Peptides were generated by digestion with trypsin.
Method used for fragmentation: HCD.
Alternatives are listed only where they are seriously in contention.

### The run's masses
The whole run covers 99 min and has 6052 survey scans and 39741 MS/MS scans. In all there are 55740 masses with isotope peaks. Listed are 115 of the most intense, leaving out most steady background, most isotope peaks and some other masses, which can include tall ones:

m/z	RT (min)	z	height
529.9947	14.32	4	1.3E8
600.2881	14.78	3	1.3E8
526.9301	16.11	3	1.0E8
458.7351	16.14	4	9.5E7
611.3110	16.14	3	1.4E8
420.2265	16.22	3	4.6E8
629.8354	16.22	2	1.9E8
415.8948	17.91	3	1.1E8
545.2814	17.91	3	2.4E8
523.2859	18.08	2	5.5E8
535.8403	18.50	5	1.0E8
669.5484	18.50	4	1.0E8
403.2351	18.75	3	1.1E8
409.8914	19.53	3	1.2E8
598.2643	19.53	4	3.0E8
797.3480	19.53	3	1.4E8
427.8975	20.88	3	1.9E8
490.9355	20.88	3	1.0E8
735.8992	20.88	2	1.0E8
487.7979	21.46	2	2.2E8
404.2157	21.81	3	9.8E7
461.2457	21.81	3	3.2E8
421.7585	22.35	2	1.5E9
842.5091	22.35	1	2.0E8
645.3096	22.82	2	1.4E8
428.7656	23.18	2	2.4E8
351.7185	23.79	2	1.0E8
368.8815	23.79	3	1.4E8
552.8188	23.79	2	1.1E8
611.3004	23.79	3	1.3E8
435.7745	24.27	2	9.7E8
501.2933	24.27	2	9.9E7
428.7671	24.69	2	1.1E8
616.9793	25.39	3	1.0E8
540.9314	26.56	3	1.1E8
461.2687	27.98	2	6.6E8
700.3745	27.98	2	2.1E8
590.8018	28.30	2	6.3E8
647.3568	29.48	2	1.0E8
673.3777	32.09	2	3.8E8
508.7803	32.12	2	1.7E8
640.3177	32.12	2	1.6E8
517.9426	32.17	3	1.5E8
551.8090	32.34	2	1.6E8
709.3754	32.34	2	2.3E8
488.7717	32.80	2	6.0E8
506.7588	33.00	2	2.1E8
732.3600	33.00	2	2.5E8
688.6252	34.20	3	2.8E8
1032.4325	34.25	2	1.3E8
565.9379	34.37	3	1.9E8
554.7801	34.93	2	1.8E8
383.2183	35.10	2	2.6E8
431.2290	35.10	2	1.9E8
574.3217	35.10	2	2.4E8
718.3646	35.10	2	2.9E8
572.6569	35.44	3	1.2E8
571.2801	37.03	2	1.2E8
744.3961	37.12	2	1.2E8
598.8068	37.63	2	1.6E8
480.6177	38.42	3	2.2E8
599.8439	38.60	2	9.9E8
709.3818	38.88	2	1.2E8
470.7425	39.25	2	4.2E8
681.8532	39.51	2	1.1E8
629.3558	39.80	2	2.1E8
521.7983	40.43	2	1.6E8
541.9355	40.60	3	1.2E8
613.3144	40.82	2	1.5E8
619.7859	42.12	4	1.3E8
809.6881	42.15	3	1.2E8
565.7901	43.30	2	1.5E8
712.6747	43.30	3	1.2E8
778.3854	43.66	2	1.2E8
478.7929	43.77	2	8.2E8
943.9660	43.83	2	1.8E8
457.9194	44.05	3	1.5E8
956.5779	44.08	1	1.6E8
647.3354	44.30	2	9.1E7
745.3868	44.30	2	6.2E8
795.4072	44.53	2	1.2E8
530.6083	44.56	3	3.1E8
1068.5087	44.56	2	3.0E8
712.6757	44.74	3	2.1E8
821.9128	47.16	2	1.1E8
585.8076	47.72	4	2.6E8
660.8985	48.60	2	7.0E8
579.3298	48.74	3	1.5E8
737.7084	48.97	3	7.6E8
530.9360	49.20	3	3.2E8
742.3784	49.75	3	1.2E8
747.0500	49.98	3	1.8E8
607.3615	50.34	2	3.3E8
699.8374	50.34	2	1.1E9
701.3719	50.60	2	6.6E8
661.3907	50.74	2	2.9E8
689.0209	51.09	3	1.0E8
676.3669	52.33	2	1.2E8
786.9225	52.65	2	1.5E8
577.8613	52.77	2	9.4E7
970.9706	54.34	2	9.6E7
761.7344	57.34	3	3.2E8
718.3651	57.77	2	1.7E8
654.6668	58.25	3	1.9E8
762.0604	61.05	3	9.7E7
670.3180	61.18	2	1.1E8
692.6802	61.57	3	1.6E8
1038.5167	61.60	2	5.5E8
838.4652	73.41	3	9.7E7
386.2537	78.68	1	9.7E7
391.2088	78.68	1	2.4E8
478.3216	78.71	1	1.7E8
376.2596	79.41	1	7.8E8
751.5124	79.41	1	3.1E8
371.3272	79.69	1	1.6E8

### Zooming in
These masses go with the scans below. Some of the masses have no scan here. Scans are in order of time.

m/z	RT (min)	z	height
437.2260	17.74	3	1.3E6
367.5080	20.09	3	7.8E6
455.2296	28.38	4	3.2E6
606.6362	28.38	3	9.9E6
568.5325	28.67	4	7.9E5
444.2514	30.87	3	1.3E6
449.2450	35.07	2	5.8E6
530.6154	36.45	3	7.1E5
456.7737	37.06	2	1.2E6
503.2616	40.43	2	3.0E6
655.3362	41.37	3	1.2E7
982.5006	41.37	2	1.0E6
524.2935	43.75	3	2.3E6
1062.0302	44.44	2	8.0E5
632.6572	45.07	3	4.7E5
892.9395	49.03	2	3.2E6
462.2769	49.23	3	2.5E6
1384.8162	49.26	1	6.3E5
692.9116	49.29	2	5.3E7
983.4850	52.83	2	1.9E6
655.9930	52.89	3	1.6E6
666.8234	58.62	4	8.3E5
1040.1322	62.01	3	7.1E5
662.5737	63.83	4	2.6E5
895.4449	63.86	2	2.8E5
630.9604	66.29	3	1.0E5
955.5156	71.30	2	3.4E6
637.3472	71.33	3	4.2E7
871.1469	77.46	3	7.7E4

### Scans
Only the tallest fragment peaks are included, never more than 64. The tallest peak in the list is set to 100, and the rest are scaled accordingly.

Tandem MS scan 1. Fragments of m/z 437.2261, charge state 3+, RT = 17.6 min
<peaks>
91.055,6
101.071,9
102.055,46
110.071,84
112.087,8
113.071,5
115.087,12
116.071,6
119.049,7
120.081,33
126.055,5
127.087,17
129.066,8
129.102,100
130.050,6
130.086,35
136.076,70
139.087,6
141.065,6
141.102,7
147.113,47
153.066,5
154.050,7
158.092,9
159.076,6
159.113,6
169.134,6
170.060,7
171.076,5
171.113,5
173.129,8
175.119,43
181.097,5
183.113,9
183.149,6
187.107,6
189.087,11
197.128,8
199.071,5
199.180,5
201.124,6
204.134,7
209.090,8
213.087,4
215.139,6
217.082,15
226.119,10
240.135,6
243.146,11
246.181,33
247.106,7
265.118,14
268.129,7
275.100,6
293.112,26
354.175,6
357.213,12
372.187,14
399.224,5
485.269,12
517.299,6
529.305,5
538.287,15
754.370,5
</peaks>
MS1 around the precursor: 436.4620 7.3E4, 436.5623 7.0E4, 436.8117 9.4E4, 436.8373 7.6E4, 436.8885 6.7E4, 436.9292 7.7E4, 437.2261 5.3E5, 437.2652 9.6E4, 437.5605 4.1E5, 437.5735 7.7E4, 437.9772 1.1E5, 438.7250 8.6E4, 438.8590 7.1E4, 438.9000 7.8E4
Assignments:
147.113: y1
246.181: y2
538.287: y4
243.146: b2
372.187: b3
485.269: b4
129.102: y1-H2O
130.086: y1-NH3
357.213: y3-H2O
226.119: b2-NH3
113.071: b2-H2O 2+
354.175: b3-H2O
102.055: immonium E
136.076: immonium Y
Proposed peptide: NKELASEYEVK
Posterior probability: 0.99
Next best: -

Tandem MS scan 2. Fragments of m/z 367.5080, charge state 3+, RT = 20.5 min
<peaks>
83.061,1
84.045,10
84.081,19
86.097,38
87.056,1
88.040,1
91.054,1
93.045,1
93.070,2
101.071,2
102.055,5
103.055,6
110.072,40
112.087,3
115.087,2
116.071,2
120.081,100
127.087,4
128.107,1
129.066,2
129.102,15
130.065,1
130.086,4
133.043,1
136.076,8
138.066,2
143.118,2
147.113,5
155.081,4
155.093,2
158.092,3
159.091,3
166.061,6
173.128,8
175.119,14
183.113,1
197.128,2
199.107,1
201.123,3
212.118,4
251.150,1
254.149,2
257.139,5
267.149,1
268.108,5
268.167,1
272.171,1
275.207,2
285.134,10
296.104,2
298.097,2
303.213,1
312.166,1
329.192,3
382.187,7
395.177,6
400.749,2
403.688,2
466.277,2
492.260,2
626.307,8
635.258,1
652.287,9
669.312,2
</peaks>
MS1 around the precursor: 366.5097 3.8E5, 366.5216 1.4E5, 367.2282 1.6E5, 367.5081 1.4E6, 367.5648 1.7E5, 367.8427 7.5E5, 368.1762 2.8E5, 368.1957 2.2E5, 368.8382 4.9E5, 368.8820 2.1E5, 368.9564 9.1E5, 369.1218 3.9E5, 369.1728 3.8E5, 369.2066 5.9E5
Assignments: nothing assigned
Proposed peptide: no confident match

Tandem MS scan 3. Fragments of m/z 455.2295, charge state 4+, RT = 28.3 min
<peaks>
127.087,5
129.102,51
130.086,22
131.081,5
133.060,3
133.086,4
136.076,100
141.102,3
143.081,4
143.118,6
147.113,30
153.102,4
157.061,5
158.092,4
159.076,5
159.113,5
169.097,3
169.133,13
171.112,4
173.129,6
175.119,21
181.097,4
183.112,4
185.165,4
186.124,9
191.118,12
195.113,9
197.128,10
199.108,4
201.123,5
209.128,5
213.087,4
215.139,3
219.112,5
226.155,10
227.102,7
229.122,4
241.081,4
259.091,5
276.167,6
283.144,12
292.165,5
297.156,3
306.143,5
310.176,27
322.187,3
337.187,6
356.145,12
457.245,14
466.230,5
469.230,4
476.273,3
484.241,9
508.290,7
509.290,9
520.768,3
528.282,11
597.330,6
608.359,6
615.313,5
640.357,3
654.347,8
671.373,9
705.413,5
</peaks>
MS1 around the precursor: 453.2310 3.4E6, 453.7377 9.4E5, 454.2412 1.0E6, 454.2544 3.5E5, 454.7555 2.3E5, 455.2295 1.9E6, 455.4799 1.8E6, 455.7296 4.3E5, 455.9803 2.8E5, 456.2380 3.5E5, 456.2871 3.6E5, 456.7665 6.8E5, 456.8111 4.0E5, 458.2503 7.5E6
Assignments:
147.113: y1
310.176: y2
457.245: y3
528.282: y4
615.313: y5
226.155: b2
484.241: b4
597.330: b5
654.347: b6
520.768: b9 2+
129.102: y1-H2O
130.086: y1-NH3
292.165: y2-H2O
209.128: b2-NH3
337.187: b3-H2O
169.097: b3-H2O 2+
466.230: b4-H2O
131.081: SA-CO internal
143.118: IG-CO internal
159.076: SA internal
171.112: IG internal
186.124: GK internal
191.118: AF-CO internal
199.108: PE-CO internal
219.112: AF internal
227.102: PE internal
241.081: EE-H2O internal
259.091: EE internal
306.143: SAF internal
356.145: PEE internal
469.230: PEEI internal
136.076: immonium Y
Proposed peptide: KPEEIGKEEYSAFYK
Posterior probability: 0.99
Next best: -

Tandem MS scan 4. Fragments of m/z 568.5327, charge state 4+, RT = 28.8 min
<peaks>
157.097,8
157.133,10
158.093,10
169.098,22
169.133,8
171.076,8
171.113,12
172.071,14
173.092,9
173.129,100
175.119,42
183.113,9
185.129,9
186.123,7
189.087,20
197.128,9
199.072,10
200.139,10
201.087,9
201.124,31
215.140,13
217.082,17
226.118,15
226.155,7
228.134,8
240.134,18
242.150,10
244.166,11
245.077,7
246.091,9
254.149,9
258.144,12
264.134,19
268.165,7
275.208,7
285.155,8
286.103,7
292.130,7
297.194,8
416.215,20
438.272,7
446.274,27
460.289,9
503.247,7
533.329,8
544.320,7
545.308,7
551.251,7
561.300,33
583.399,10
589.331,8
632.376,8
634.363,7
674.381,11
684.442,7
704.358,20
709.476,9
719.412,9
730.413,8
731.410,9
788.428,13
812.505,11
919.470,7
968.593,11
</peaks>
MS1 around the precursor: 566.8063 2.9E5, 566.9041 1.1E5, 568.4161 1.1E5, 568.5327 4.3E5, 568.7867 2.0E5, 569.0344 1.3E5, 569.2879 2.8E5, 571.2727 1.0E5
Assignments:
275.208: y2
460.289: y4
589.331: y5
704.358: y6
201.124: b2
258.144: b3
183.113: b2-H2O
240.134: b3-H2O
173.129: a2
242.150: LGA internal
Proposed peptide: SLGALAM(+15.99)VHAENGDAIDEGQKK as its M+1 isotope
Posterior probability: 0.80
Next best: SLGALAMVH(+15.99)AENGDAIDEGQKK as its M+1 isotope - 0.05; none of these - 0.15
The doubt is over which residue is modified.

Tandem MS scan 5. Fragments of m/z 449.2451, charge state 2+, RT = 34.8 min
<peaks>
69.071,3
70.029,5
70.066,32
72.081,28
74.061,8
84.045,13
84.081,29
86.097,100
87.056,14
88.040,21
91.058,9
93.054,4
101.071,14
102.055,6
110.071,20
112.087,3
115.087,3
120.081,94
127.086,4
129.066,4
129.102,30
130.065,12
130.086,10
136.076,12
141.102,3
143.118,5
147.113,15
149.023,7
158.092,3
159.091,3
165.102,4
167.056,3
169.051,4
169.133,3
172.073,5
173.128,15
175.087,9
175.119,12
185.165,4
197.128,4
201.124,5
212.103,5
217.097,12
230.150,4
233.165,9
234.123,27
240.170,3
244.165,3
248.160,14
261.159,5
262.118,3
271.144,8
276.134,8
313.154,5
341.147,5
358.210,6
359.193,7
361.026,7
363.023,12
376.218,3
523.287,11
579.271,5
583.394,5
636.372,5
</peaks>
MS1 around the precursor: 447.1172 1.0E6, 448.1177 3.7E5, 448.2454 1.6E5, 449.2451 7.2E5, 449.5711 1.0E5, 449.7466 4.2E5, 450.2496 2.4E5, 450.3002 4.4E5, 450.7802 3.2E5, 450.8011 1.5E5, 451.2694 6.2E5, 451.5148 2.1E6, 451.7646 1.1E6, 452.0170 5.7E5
Assignments:
147.113: y1
248.160: y2
376.218: y3
523.287: y4
636.372: y5
262.118: b2
129.102: y1-H2O
130.086: y1-NH3
230.150: y2-H2O
358.210: y3-H2O
359.193: y3-NH3
87.056: a1
234.123: a2
233.165: FL-CO internal
261.159: FL internal
276.134: FQ internal
74.061: immonium T
84.045: immonium Q-NH3
84.081: immonium K-NH3
86.097: immonium L/I
101.071: immonium Q
120.081: immonium F
Proposed peptide: NFLFQTK
Posterior probability: 0.99
Next best: -

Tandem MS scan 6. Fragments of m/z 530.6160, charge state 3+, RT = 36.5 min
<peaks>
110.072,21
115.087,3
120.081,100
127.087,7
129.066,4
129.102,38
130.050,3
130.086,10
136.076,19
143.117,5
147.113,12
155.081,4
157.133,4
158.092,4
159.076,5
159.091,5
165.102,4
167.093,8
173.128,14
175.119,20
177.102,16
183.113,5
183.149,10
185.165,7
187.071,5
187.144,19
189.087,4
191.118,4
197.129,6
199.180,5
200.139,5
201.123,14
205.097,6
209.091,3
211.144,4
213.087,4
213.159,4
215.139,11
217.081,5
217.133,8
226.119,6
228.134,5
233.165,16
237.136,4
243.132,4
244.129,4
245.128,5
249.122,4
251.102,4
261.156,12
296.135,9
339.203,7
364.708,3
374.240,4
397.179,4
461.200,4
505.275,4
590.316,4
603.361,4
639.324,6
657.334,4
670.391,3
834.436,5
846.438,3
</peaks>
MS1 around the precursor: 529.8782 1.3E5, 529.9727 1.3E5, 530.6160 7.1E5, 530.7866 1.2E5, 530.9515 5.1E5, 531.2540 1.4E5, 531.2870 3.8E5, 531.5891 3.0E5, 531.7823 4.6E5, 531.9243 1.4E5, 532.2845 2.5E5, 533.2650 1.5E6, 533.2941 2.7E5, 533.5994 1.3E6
Assignments:
147.113: y1
261.156: y2
374.240: y3
590.316: y5
834.436: y7
205.097: b1
657.334: b5
129.102: y1-H2O
130.086: y1-NH3
244.129: y2-NH3
639.324: b5-H2O
177.102: a1
461.200: PFSE internal
110.072: immonium H
120.081: immonium F
Proposed peptide: (+57.02)-FITHTVPFSEINK
Posterior probability: 0.70
Next best: none of these - 0.30

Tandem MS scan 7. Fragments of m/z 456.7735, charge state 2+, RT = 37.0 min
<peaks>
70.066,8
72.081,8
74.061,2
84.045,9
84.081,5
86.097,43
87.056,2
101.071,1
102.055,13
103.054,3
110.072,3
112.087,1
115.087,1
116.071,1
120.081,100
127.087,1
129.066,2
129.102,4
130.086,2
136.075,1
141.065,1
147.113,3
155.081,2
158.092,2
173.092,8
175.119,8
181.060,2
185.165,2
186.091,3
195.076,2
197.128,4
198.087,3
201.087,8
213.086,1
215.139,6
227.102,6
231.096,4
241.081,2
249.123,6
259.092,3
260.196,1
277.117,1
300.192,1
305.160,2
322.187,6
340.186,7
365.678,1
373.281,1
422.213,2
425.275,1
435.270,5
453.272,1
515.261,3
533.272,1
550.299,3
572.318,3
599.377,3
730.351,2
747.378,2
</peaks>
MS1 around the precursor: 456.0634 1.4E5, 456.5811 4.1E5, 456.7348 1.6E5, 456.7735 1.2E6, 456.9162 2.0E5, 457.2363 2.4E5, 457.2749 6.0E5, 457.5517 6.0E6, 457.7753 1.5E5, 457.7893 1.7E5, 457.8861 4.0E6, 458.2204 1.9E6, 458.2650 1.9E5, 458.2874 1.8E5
Assignments:
147.113: y1
260.196: y2
373.281: y3
599.377: y5
300.192: y5 2+
201.087: b2
129.102: y1-H2O
130.086: y1-NH3
173.092: a2
340.186: EIP internal
453.272: IPEL internal
70.066: immonium P
84.045: immonium E-H2O
84.081: immonium K-NH3
86.097: immonium L/I
102.055: immonium E
Proposed peptide: AEIPELLK
Posterior probability: 0.95
Next best: -

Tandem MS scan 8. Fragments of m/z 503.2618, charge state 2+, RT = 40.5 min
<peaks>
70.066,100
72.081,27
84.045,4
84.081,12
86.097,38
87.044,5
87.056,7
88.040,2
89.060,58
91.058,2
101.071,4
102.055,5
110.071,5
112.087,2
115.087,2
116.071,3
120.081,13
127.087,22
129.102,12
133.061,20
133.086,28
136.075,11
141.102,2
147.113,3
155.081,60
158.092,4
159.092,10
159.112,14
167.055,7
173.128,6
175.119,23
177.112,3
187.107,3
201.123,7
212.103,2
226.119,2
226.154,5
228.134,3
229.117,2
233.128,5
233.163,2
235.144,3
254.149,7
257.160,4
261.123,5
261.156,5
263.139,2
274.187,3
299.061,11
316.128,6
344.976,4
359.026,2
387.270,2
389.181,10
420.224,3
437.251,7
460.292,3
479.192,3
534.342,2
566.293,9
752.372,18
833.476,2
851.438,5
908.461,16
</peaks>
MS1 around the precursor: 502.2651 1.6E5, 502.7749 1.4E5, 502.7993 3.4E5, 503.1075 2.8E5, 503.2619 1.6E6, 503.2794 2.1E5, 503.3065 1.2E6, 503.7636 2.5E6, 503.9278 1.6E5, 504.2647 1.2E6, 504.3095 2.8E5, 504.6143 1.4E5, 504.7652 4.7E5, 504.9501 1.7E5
Assignments:
175.119: y1
274.187: y2
437.251: y3
566.293: y4
752.372: y5
851.438: y6
908.461: y7
155.081: b2
254.149: b3
158.092: y1-NH3
257.160: y2-NH3
420.224: y3-NH3
127.087: a2
226.154: a3
235.144: YV-CO internal
263.139: YV internal
316.128: WE internal
479.192: WEY internal
70.066: immonium P
72.081: immonium V
84.045: immonium E-H2O
102.055: immonium E
112.087: immonium R-NH3
136.075: immonium Y
159.092: immonium W
Proposed peptide: PGVWEYVR
Posterior probability: 0.99
Next best: -

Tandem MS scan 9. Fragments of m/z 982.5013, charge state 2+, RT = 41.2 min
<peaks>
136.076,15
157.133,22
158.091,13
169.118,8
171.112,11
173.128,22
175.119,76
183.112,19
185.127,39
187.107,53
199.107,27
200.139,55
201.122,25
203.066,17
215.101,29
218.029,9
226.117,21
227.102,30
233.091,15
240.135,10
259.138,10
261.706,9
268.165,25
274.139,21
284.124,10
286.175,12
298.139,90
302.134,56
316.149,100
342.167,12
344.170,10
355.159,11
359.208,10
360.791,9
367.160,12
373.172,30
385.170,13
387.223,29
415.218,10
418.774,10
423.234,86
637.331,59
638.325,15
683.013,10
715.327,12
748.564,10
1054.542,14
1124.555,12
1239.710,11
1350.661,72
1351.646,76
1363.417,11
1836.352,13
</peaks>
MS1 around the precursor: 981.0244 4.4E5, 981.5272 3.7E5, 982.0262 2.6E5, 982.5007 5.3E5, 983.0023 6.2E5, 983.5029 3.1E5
Assignments:
175.119: y1
423.234: y3
637.331: y5
1124.555: y10
1350.661: y12
201.122: b2
316.149: b3
415.218: b4
158.091: y1-NH3
259.138: y2-NH3
183.112: b2-H2O
298.139: b3-H2O
173.128: a2
387.223: a4
171.112: VA internal
187.107: DV-CO internal
199.107: PE-CO internal
200.139: AK internal
203.066: SD internal
215.101: DV internal
227.102: PE internal
284.124: SDV-H2O internal
302.134: SDV internal
373.172: SDVA internal
385.170: PEAS internal
Proposed peptide: ISDVAKPEASLTDVDFTR
Posterior probability: 0.90
Next best: -

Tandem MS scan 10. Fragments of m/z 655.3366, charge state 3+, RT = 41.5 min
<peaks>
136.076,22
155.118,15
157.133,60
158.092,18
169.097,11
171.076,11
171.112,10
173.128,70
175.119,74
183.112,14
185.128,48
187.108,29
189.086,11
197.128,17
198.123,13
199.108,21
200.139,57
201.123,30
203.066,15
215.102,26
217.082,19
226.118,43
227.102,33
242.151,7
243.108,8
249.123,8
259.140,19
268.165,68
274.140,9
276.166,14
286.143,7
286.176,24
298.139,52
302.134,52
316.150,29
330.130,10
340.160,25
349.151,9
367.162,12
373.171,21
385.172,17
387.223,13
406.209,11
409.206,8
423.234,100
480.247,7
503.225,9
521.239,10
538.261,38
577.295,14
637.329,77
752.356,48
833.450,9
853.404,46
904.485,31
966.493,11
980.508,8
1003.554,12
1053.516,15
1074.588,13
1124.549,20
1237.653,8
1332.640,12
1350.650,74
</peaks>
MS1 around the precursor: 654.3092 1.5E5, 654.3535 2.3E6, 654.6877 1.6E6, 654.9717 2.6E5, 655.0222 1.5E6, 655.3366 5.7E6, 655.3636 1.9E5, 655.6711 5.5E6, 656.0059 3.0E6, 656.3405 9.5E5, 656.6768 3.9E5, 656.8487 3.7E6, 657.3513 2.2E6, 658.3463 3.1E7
The same neutral mass as scan 9, at another charge and at about the same time. The peaks in common include scan 9's b2, b3, y1, y3, y5, y10 and y12.
Assignments:
175.119: y1
276.166: y2
423.234: y3
538.261: y4
637.329: y5
752.356: y6
853.404: y7
966.493: y8
1053.516: y9
1124.549: y10
1350.650: y12
201.123: b2
316.150: b3
158.092: y1-NH3
259.140: y2-NH3
406.209: y3-NH3
521.239: y4-NH3
1332.640: y12-H2O
183.112: b2-H2O
298.139: b3-H2O
980.508: b10-H2O
173.128: a2
171.112: VA internal
187.108: DV-CO internal
189.086: TD-CO internal
199.108: PE-CO internal
200.139: AK internal
203.066: SD internal
215.102: DV internal
217.082: TD internal
227.102: PE internal
249.123: FT internal
302.134: SDV internal
330.130: DVD internal
373.171: SDVA internal
385.172: PEAS internal
Proposed peptide: ISDVAKPEASLTDVDFTR
Posterior probability: 0.99
Next best: -

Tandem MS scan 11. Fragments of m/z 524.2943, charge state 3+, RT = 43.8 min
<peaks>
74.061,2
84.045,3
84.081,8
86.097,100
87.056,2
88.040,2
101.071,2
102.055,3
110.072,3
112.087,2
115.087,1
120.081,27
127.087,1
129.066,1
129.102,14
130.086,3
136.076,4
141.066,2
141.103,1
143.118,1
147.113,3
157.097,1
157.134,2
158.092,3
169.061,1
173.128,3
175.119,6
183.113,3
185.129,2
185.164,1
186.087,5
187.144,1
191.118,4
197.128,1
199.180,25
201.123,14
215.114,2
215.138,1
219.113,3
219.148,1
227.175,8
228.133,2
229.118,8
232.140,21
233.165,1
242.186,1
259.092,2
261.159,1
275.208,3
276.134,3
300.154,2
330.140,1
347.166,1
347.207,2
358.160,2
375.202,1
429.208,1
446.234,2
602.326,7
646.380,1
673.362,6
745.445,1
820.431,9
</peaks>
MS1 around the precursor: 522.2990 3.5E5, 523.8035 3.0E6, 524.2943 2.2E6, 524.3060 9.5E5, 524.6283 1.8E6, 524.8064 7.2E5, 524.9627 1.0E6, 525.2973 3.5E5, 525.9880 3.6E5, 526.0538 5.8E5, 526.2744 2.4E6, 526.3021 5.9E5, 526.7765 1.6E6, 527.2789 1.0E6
Assignments:
147.113: y1
74.061: y1 2+
275.208: y2
646.380: y5
745.445: y6
229.118: b2
129.102: y1-H2O
130.086: y1-NH3
201.123: a2
300.154: DIA internal
358.160: VEE internal
84.045: immonium E-H2O
84.081: immonium K-NH3
86.097: immonium L/I
87.056: immonium N
88.040: immonium D
102.055: immonium E
Proposed peptide: IDIANADLVEEIKK
Posterior probability: 0.90
Next best: -
Probable co-eluting peptide: LLFAGVVDGR/2 at m/z 523.80, with y1 175.119, b2 227.175, y2 232.140, y3 347.166, y4 446.234, y6 602.326, y7 673.362, y8 820.431

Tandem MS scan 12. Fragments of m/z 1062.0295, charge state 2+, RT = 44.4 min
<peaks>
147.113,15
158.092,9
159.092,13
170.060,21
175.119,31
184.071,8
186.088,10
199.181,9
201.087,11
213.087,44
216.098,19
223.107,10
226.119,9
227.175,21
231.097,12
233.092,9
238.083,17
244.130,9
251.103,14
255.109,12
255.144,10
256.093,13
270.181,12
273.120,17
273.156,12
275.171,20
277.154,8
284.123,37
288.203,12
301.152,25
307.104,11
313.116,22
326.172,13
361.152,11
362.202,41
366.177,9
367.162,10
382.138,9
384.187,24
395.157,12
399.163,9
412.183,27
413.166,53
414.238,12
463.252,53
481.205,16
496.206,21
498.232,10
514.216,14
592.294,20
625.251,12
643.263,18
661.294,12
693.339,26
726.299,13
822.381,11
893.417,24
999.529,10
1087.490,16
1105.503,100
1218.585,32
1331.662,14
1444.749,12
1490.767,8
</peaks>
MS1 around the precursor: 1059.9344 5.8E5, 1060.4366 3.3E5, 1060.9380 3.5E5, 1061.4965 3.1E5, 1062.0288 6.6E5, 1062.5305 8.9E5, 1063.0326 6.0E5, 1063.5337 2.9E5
Assignments:
147.113: y1
275.171: y3
362.202: y4
463.252: y5
592.294: y6
693.339: y7
822.381: y8
893.417: y9
1105.503: y11
1218.585: y12
1331.662: y13
1444.749: y14
251.103: b2
496.206: y10-NH3 2+
1087.490: y11-H2O
233.092: b2-H2O
361.152: b3-H2O
661.294: b7-H2O
223.107: a2
216.098: SGA internal
226.119: SGV-H2O internal
244.130: SGV internal
255.109: SQG-H2O internal
270.181: GVI internal
273.120: SQG internal
284.123: PDA internal
301.152: GSGV internal
326.172: LPD internal
413.166: PDAE internal
514.216: PDAET internal
Proposed peptide: YSQGSGVILLPDAETETSGAK
Posterior probability: 0.99
Next best: -

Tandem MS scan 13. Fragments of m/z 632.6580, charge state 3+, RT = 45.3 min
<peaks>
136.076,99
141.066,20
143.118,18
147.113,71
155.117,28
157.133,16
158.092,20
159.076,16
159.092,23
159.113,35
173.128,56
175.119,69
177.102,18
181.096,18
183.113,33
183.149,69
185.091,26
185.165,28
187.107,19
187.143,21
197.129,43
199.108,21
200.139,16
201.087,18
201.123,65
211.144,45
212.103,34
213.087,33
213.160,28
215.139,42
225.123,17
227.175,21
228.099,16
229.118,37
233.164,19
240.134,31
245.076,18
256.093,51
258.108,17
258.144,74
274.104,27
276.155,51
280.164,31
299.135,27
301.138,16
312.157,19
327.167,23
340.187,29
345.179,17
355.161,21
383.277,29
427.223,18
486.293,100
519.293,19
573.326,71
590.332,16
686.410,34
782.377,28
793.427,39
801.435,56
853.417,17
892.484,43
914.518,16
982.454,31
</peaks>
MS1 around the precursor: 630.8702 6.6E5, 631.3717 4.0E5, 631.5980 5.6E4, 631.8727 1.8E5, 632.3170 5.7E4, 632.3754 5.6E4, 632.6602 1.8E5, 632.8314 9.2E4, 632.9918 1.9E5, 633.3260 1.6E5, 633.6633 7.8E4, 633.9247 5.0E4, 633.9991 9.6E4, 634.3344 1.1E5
Assignments:
147.113: y1
276.155: y2
486.293: y4
573.326: y5
686.410: y6
801.435: y7
914.518: y8
197.129: b2
312.157: b3
782.377: b9
853.417: b10
982.454: b11
258.144: y2-H2O
258.108: GAE internal
340.187: PIE internal
Proposed peptide: VPDPTGTGGAEIDISPIEK
Posterior probability: 0.99
Next best: -

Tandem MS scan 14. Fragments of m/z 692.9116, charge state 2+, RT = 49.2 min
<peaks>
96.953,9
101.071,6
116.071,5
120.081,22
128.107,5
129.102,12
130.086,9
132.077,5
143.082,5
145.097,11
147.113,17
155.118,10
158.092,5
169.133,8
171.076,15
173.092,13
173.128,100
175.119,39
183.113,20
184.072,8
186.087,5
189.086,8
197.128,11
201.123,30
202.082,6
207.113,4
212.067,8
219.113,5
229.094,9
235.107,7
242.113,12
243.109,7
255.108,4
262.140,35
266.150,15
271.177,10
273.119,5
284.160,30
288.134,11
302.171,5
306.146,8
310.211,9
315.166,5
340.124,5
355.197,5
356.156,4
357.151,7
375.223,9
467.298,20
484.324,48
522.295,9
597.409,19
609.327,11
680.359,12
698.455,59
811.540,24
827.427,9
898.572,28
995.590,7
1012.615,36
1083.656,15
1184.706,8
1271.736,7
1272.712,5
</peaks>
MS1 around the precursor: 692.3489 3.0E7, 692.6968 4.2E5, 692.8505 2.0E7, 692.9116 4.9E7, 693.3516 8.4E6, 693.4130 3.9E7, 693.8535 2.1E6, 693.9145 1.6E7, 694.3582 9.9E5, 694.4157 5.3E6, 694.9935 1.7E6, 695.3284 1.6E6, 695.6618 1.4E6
Assignments:
175.119: y1
484.324: y4
597.409: y5
698.455: y6
811.540: y7
898.572: y8
1012.615: y9
1083.656: y10
1184.706: y11
1271.736: y12
201.123: b2
302.171: b3
158.092: y1-NH3
271.177: y2-NH3
467.298: y4-NH3
995.590: y9-NH3
183.113: b2-H2O
284.160: b3-H2O
355.197: b4-H2O
173.128: a2
145.097: TA-CO internal
169.133: PV-CO internal
171.076: ST-H2O internal
173.092: TA internal
184.072: NS-H2O internal
186.087: AN internal
189.086: ST internal
197.128: PV internal
202.082: NS internal
255.108: ANS-H2O internal
273.119: ANS internal
310.211: LPV internal
Proposed peptide: ISTANSLTLPVLR
Posterior probability: 0.99
Next best: -
Probable co-eluting peptide: SLNNQFASFIDK/2 at m/z 692.35, with y1 147.113, y2 262.140, b3 315.166, y3 375.223, y4 522.295, y5 609.327, y6 680.359, y7 827.427

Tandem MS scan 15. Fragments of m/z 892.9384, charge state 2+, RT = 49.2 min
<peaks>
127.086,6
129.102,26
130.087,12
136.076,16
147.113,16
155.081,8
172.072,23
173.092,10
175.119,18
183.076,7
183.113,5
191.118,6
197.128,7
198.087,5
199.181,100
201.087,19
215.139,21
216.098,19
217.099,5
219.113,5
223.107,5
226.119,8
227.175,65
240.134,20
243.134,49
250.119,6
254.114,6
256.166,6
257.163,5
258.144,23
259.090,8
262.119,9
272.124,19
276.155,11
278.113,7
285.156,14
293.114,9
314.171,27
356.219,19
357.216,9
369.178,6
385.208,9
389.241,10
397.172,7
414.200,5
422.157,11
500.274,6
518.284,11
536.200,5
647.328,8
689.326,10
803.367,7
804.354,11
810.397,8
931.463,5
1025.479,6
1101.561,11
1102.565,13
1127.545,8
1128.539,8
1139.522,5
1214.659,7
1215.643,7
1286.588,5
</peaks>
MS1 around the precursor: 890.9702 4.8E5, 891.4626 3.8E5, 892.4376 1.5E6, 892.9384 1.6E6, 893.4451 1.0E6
Assignments:
147.113: y1
276.155: y2
389.241: y3
518.284: y4
647.328: y5
810.397: y6
227.175: b2
356.219: b3
129.102: y1-H2O
130.087: y1-NH3
258.144: y2-H2O
500.274: y4-H2O
199.181: a2
254.114: EAA-H2O internal
272.124: EAA internal
314.171: LEA internal
385.208: LEAA internal
422.157: YEE internal
136.076: immonium Y
Proposed peptide: ILEAAFNTDYEEIEK
Posterior probability: 0.90
Next best: -

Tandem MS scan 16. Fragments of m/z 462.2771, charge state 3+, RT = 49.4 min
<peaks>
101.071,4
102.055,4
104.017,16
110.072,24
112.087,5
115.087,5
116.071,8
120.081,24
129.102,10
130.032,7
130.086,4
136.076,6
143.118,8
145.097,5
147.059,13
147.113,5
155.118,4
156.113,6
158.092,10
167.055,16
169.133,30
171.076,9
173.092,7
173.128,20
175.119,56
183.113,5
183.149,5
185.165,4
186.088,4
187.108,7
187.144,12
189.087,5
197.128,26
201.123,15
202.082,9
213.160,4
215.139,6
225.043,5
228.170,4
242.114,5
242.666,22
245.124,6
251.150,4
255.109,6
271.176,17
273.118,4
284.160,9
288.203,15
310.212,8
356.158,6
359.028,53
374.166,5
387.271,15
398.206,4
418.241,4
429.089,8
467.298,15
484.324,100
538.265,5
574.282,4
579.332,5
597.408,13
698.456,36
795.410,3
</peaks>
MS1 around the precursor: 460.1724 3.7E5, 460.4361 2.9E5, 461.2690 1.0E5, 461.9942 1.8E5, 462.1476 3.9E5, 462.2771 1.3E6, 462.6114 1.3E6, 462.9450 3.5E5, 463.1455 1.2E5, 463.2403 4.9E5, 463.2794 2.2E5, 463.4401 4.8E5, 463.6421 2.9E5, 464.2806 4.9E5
Same neutral mass as scan 14, in a different charge state and at about the same time. The peaks in common include scan 14's b2, y1, y4, y5 and y6.
Assignments:
175.119: y1
288.203: y2
387.271: y3
484.324: y4
242.666: y4 2+
597.408: y5
698.456: y6
201.123: b2
574.282: b6
158.092: y1-NH3
271.176: y2-NH3
467.298: y4-NH3
183.113: b2-H2O
284.160: b3-H2O
173.128: a2
145.097: TA-CO internal
169.133: PV-CO internal
171.076: ST-H2O internal
173.092: TA internal
185.165: VL-CO internal
186.088: AN internal
187.144: LT-CO internal
189.087: ST internal
197.128: PV internal
202.082: NS internal
213.160: VL internal
215.139: LT internal
255.109: ANS-H2O internal
273.118: ANS internal
310.212: LPV internal
374.166: STAN internal
112.087: immonium R-NH3
Proposed peptide: ISTANSLTLPVLR
Posterior probability: 0.99
Next best: -

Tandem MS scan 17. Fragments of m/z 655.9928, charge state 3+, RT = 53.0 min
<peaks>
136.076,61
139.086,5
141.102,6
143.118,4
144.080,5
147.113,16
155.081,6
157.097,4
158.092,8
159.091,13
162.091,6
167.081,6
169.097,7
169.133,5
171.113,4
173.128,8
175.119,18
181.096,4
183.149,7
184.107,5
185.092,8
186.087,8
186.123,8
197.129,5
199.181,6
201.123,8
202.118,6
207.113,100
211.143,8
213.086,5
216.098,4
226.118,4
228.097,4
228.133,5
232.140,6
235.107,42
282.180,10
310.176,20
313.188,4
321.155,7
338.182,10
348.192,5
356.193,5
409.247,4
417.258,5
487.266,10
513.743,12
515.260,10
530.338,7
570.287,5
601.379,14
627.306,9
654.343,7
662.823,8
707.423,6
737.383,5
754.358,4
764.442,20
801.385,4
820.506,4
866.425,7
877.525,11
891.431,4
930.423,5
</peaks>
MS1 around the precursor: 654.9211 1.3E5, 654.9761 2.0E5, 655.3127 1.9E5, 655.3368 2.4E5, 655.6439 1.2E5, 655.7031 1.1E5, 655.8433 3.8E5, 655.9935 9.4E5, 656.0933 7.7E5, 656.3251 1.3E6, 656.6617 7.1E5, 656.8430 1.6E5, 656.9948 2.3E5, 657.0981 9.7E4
Assignments:
147.113: y1
310.176: y2
409.247: y3
654.343: y6
801.385: y7
930.423: y8
235.107: b2
348.192: b3
866.425: b7
737.383: y7-CH4SO
207.113: a2
143.118: AV-CO internal
157.097: PS-CO internal
167.081: PS-H2O internal
171.113: AV internal
183.149: LP-CO internal
185.092: PS internal
211.143: LP internal
338.182: PSK(+43.01)-H2O internal
356.193: PSK(+43.01) internal
136.076: immonium Y
Proposed peptide: SFLPSK(+43.01)YAVEM(+15.99)SSAVYK
Posterior probability: 0.85
Next best: none of these - 0.15

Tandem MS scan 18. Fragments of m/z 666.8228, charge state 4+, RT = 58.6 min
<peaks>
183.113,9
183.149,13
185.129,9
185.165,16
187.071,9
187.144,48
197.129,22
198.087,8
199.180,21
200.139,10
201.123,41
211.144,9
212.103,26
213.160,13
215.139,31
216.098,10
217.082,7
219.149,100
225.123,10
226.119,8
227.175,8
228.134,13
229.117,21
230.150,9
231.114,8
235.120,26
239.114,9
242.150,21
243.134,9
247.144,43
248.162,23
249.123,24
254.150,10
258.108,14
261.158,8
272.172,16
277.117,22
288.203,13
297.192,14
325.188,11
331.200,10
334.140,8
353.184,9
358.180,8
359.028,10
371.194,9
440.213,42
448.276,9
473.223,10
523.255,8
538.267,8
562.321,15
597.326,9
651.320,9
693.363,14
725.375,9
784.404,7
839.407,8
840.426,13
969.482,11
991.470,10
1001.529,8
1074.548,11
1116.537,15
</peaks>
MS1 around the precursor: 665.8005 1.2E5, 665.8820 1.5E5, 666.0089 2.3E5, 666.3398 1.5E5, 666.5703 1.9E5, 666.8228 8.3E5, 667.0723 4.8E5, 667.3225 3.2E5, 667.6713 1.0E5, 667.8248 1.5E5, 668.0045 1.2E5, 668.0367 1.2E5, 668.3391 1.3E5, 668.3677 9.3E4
Assignments:
248.162: y2
448.276: y4
562.321: y5
693.363: y6
840.426: y7
969.482: y8
1116.537: y9
839.407: y22 3+
247.144: b2
230.150: y2-H2O
473.223: b4-H2O
219.149: a2
228.134: GGI internal
Proposed peptide: FVMP(+15.99)GGIDPHTHLEFEFMNTVTK as its M+1 isotope
Posterior probability: 0.40
Next best: FVM(+15.99)PGGIDPHTHLEFEFMNTVTK as its M+1 isotope - 0.35; FVMPGGIDPH(+15.99)THLEFEFMNTVTK as its M+1 isotope - 0.05; FVMPGGIDPHTH(+15.99)LEFEFMNTVTK as its M+1 isotope - 0.05; none of these - 0.15
The doubt is over which residue is modified.

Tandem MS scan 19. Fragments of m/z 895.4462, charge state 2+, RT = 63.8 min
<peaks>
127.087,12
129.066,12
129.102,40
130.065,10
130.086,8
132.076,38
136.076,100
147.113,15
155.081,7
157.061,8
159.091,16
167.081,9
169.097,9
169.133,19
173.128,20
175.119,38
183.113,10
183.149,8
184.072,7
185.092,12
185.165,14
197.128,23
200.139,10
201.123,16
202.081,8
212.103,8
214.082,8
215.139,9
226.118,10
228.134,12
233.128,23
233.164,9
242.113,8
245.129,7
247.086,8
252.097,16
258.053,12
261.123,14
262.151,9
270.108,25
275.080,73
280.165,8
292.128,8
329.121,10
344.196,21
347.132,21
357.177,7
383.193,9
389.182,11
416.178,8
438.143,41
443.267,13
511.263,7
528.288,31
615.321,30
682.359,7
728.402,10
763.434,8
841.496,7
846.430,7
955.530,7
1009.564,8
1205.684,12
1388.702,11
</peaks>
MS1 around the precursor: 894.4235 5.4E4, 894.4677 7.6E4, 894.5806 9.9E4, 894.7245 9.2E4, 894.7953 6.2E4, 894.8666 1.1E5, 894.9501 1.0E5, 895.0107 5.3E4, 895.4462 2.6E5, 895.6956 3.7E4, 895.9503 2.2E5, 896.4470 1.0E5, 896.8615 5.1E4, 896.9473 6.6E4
Assignments:
147.113: y1
763.434: y7
1009.564: y9
1205.684: y11
275.080: b2
438.143: b3
129.102: y1-H2O
130.086: y1-NH3
258.053: b2-NH3
247.086: a2
344.196: FPV internal
443.267: PVFV internal
136.076: immonium Y
Proposed peptide: NC(+57.02)YFPVFVSSTVLEK
Posterior probability: 0.90
Next best: -

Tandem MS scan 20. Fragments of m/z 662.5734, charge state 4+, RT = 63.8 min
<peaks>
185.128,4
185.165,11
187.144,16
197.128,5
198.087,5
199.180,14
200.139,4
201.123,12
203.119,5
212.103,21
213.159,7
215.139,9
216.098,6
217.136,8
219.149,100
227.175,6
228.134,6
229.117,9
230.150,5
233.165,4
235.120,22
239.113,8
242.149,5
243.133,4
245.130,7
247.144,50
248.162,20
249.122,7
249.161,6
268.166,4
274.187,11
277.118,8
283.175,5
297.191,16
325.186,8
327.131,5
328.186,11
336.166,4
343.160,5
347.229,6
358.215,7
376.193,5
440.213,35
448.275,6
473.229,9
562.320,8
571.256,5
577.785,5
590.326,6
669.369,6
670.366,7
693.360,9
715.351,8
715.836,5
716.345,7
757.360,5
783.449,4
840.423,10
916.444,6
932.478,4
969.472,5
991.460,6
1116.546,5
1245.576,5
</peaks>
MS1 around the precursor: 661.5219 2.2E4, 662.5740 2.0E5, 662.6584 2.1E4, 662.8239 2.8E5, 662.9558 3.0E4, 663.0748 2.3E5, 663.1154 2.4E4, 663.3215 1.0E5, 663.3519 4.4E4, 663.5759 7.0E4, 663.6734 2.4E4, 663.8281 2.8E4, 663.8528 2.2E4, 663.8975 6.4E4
Assignments:
248.162: y2
347.229: y3
448.275: y4
562.320: y5
693.360: y6
840.423: y7
969.472: y8
1116.546: y9
1245.576: y10
757.360: y20 3+
247.144: b2
230.150: y2-H2O
219.149: a2
212.103: PGG internal
228.134: GGI internal
325.186: PGGI internal
336.166: PHT internal
343.160: GGID internal
440.213: PGGID internal
473.229: PHTH internal
715.351: PHTHLE internal
Proposed peptide: FVMPGGIDPHTHLEFEFMNTVTK
Posterior probability: 0.99
Next best: -

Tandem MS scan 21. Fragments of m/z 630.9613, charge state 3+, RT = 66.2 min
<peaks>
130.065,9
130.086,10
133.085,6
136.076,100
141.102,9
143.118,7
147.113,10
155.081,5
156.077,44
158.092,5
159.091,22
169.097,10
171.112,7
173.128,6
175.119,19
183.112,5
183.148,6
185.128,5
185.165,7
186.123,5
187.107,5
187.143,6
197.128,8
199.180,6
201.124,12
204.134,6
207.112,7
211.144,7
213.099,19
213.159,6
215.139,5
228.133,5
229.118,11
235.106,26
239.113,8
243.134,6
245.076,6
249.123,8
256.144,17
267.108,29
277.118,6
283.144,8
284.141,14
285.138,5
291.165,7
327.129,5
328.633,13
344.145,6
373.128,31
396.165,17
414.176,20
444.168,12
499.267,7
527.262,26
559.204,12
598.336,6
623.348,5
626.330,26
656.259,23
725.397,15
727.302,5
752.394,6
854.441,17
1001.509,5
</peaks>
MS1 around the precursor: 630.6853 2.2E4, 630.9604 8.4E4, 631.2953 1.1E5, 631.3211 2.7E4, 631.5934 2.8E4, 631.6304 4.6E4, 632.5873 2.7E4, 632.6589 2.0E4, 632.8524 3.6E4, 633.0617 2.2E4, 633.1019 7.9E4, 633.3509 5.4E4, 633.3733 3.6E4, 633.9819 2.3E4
Assignments:
156.077: y1
213.099: y2
373.128: y3
559.204: y4
656.259: y5
328.633: y5 2+
727.302: y6
267.108: b2
414.176: b3
527.262: b4
626.330: b5
725.397: b6
854.441: b7
1001.509: b8
396.165: b3-H2O
239.113: a2
499.267: a4
598.336: a5
141.102: AP-CO internal
169.097: AP internal
185.165: IV-CO internal
201.124: VE-CO internal
207.112: YA-CO internal
213.159: IV internal
229.118: VE internal
235.106: YA internal
249.123: EF-CO internal
256.144: PW-CO internal
277.118: EF internal
284.141: PW internal
444.168: PWC(+57.02) internal
136.076: immonium Y
159.091: immonium W
Proposed peptide: HEFIVVEFYAPWC(+57.02)GH
Posterior probability: 0.99
Next best: -

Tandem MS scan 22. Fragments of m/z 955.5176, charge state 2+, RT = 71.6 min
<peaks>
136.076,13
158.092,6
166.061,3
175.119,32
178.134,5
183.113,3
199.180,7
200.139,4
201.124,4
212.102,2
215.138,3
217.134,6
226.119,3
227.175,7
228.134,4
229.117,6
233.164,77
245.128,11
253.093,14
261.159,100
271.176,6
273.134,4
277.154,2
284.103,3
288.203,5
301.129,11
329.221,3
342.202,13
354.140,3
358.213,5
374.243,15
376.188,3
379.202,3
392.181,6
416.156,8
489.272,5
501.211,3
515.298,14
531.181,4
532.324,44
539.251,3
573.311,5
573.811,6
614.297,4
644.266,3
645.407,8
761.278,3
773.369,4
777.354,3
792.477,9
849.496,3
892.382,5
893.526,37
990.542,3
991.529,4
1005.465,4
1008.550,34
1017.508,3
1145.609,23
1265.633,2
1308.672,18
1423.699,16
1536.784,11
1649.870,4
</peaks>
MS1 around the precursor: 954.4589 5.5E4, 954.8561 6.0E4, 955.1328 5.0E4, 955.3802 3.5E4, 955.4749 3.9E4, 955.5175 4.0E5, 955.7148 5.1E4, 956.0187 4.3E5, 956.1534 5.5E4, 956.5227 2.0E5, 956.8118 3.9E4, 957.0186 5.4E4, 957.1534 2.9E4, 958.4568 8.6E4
Assignments:
175.119: y1
288.203: y2
532.324: y4
645.407: y5
792.477: y6
893.526: y7
1008.550: y8
1145.609: y9
573.311: y9 2+
1308.672: y10
1423.699: y11
1536.784: y12
1649.870: y13
261.159: b2
374.243: b3
1017.508: b8
158.092: y1-NH3
271.176: y2-NH3
515.298: y4-NH3
990.542: y8-H2O
991.529: y8-NH3
233.164: a2
199.180: IL-CO internal
201.124: LD-CO internal
217.134: PF-CO internal
227.175: IL internal
229.117: LD internal
245.128: PF internal
253.093: HD internal
273.134: YH-CO internal
301.129: YH internal
342.202: ILD internal
354.140: HDT internal
358.213: FIP internal
392.181: LDY internal
416.156: DYH internal
489.272: FILD internal
501.211: HDTF internal
531.181: DYHD internal
136.076: immonium Y
573.811: y9 2+ isotope
Proposed peptide: LFILDYHDTFIPFLR
Posterior probability: 0.99
Next best: -

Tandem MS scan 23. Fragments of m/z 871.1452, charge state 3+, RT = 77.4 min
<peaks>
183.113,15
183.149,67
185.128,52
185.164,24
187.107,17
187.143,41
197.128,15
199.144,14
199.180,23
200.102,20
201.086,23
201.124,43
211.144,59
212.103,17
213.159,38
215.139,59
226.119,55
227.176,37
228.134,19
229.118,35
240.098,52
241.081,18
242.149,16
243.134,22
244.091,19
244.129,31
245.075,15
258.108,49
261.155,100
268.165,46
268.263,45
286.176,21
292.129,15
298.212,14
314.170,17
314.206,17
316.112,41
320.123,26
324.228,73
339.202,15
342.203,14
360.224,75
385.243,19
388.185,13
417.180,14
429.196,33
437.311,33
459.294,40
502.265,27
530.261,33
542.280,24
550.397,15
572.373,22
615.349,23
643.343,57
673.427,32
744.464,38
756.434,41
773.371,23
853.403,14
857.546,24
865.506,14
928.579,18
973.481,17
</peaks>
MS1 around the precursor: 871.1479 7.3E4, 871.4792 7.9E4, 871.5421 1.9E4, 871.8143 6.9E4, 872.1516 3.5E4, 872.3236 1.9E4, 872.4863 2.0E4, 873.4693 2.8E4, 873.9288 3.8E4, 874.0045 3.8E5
Assignments:
261.155: y2
360.224: y3
459.294: y4
572.373: y5
673.427: y6
744.464: y7
857.546: y8
928.579: y9
320.123: b3
417.180: b4
530.261: b5
643.343: b6
756.434: b7
244.129: y2-NH3
292.129: a3
502.265: a5
615.349: a6
268.165: LAT-H2O internal
286.176: LAT internal
298.212: IIA internal
314.170: IAE internal
314.206: TLV internal
316.112: AED internal
324.228: PIL internal
385.243: ATLV internal
429.196: IAED internal
437.311: PILI internal
550.397: PILII internal
Proposed peptide: N(+0.98)GFPILIIAEDIEQEALATLVVNK
Posterior probability: 0.95
Next best: -

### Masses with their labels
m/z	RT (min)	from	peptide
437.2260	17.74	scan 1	NKELASEYEVK
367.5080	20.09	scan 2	unknown
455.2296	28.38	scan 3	KPEEIGKEEYSAFYK
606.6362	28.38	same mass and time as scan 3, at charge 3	KPEEIGKEEYSAFYK
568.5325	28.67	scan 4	SLGALAM(+15.99)VHAENGDAIDEGQKK as its M+1 isotope (site uncertain)
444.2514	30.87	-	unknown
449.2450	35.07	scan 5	NFLFQTK
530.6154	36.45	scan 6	(+57.02)-FITHTVPFSEINK (uncertain)
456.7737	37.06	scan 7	AEIPELLK
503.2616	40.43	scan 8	PGVWEYVR
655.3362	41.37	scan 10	ISDVAKPEASLTDVDFTR
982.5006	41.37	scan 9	ISDVAKPEASLTDVDFTR
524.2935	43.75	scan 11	IDIANADLVEEIKK
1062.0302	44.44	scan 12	YSQGSGVILLPDAETETSGAK
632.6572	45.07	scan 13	VPDPTGTGGAEIDISPIEK
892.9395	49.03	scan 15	ILEAAFNTDYEEIEK
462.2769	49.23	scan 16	ISTANSLTLPVLR
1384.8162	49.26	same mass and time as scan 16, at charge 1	ISTANSLTLPVLR
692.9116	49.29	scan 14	ISTANSLTLPVLR
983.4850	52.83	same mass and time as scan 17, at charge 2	SFLPSK(+43.01)YAVEM(+15.99)SSAVYK
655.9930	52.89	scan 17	SFLPSK(+43.01)YAVEM(+15.99)SSAVYK
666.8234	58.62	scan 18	FVMP(+15.99)GGIDPHTHLEFEFMNTVTK as its M+1 isotope (site uncertain)
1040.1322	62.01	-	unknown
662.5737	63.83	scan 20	FVMPGGIDPHTHLEFEFMNTVTK
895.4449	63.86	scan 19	NC(+57.02)YFPVFVSSTVLEK
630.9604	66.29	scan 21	HEFIVVEFYAPWC(+57.02)GH
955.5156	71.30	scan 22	LFILDYHDTFIPFLR
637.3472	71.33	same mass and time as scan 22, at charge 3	LFILDYHDTFIPFLR
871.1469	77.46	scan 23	N(+0.98)GFPILIIAEDIEQEALATLVVNK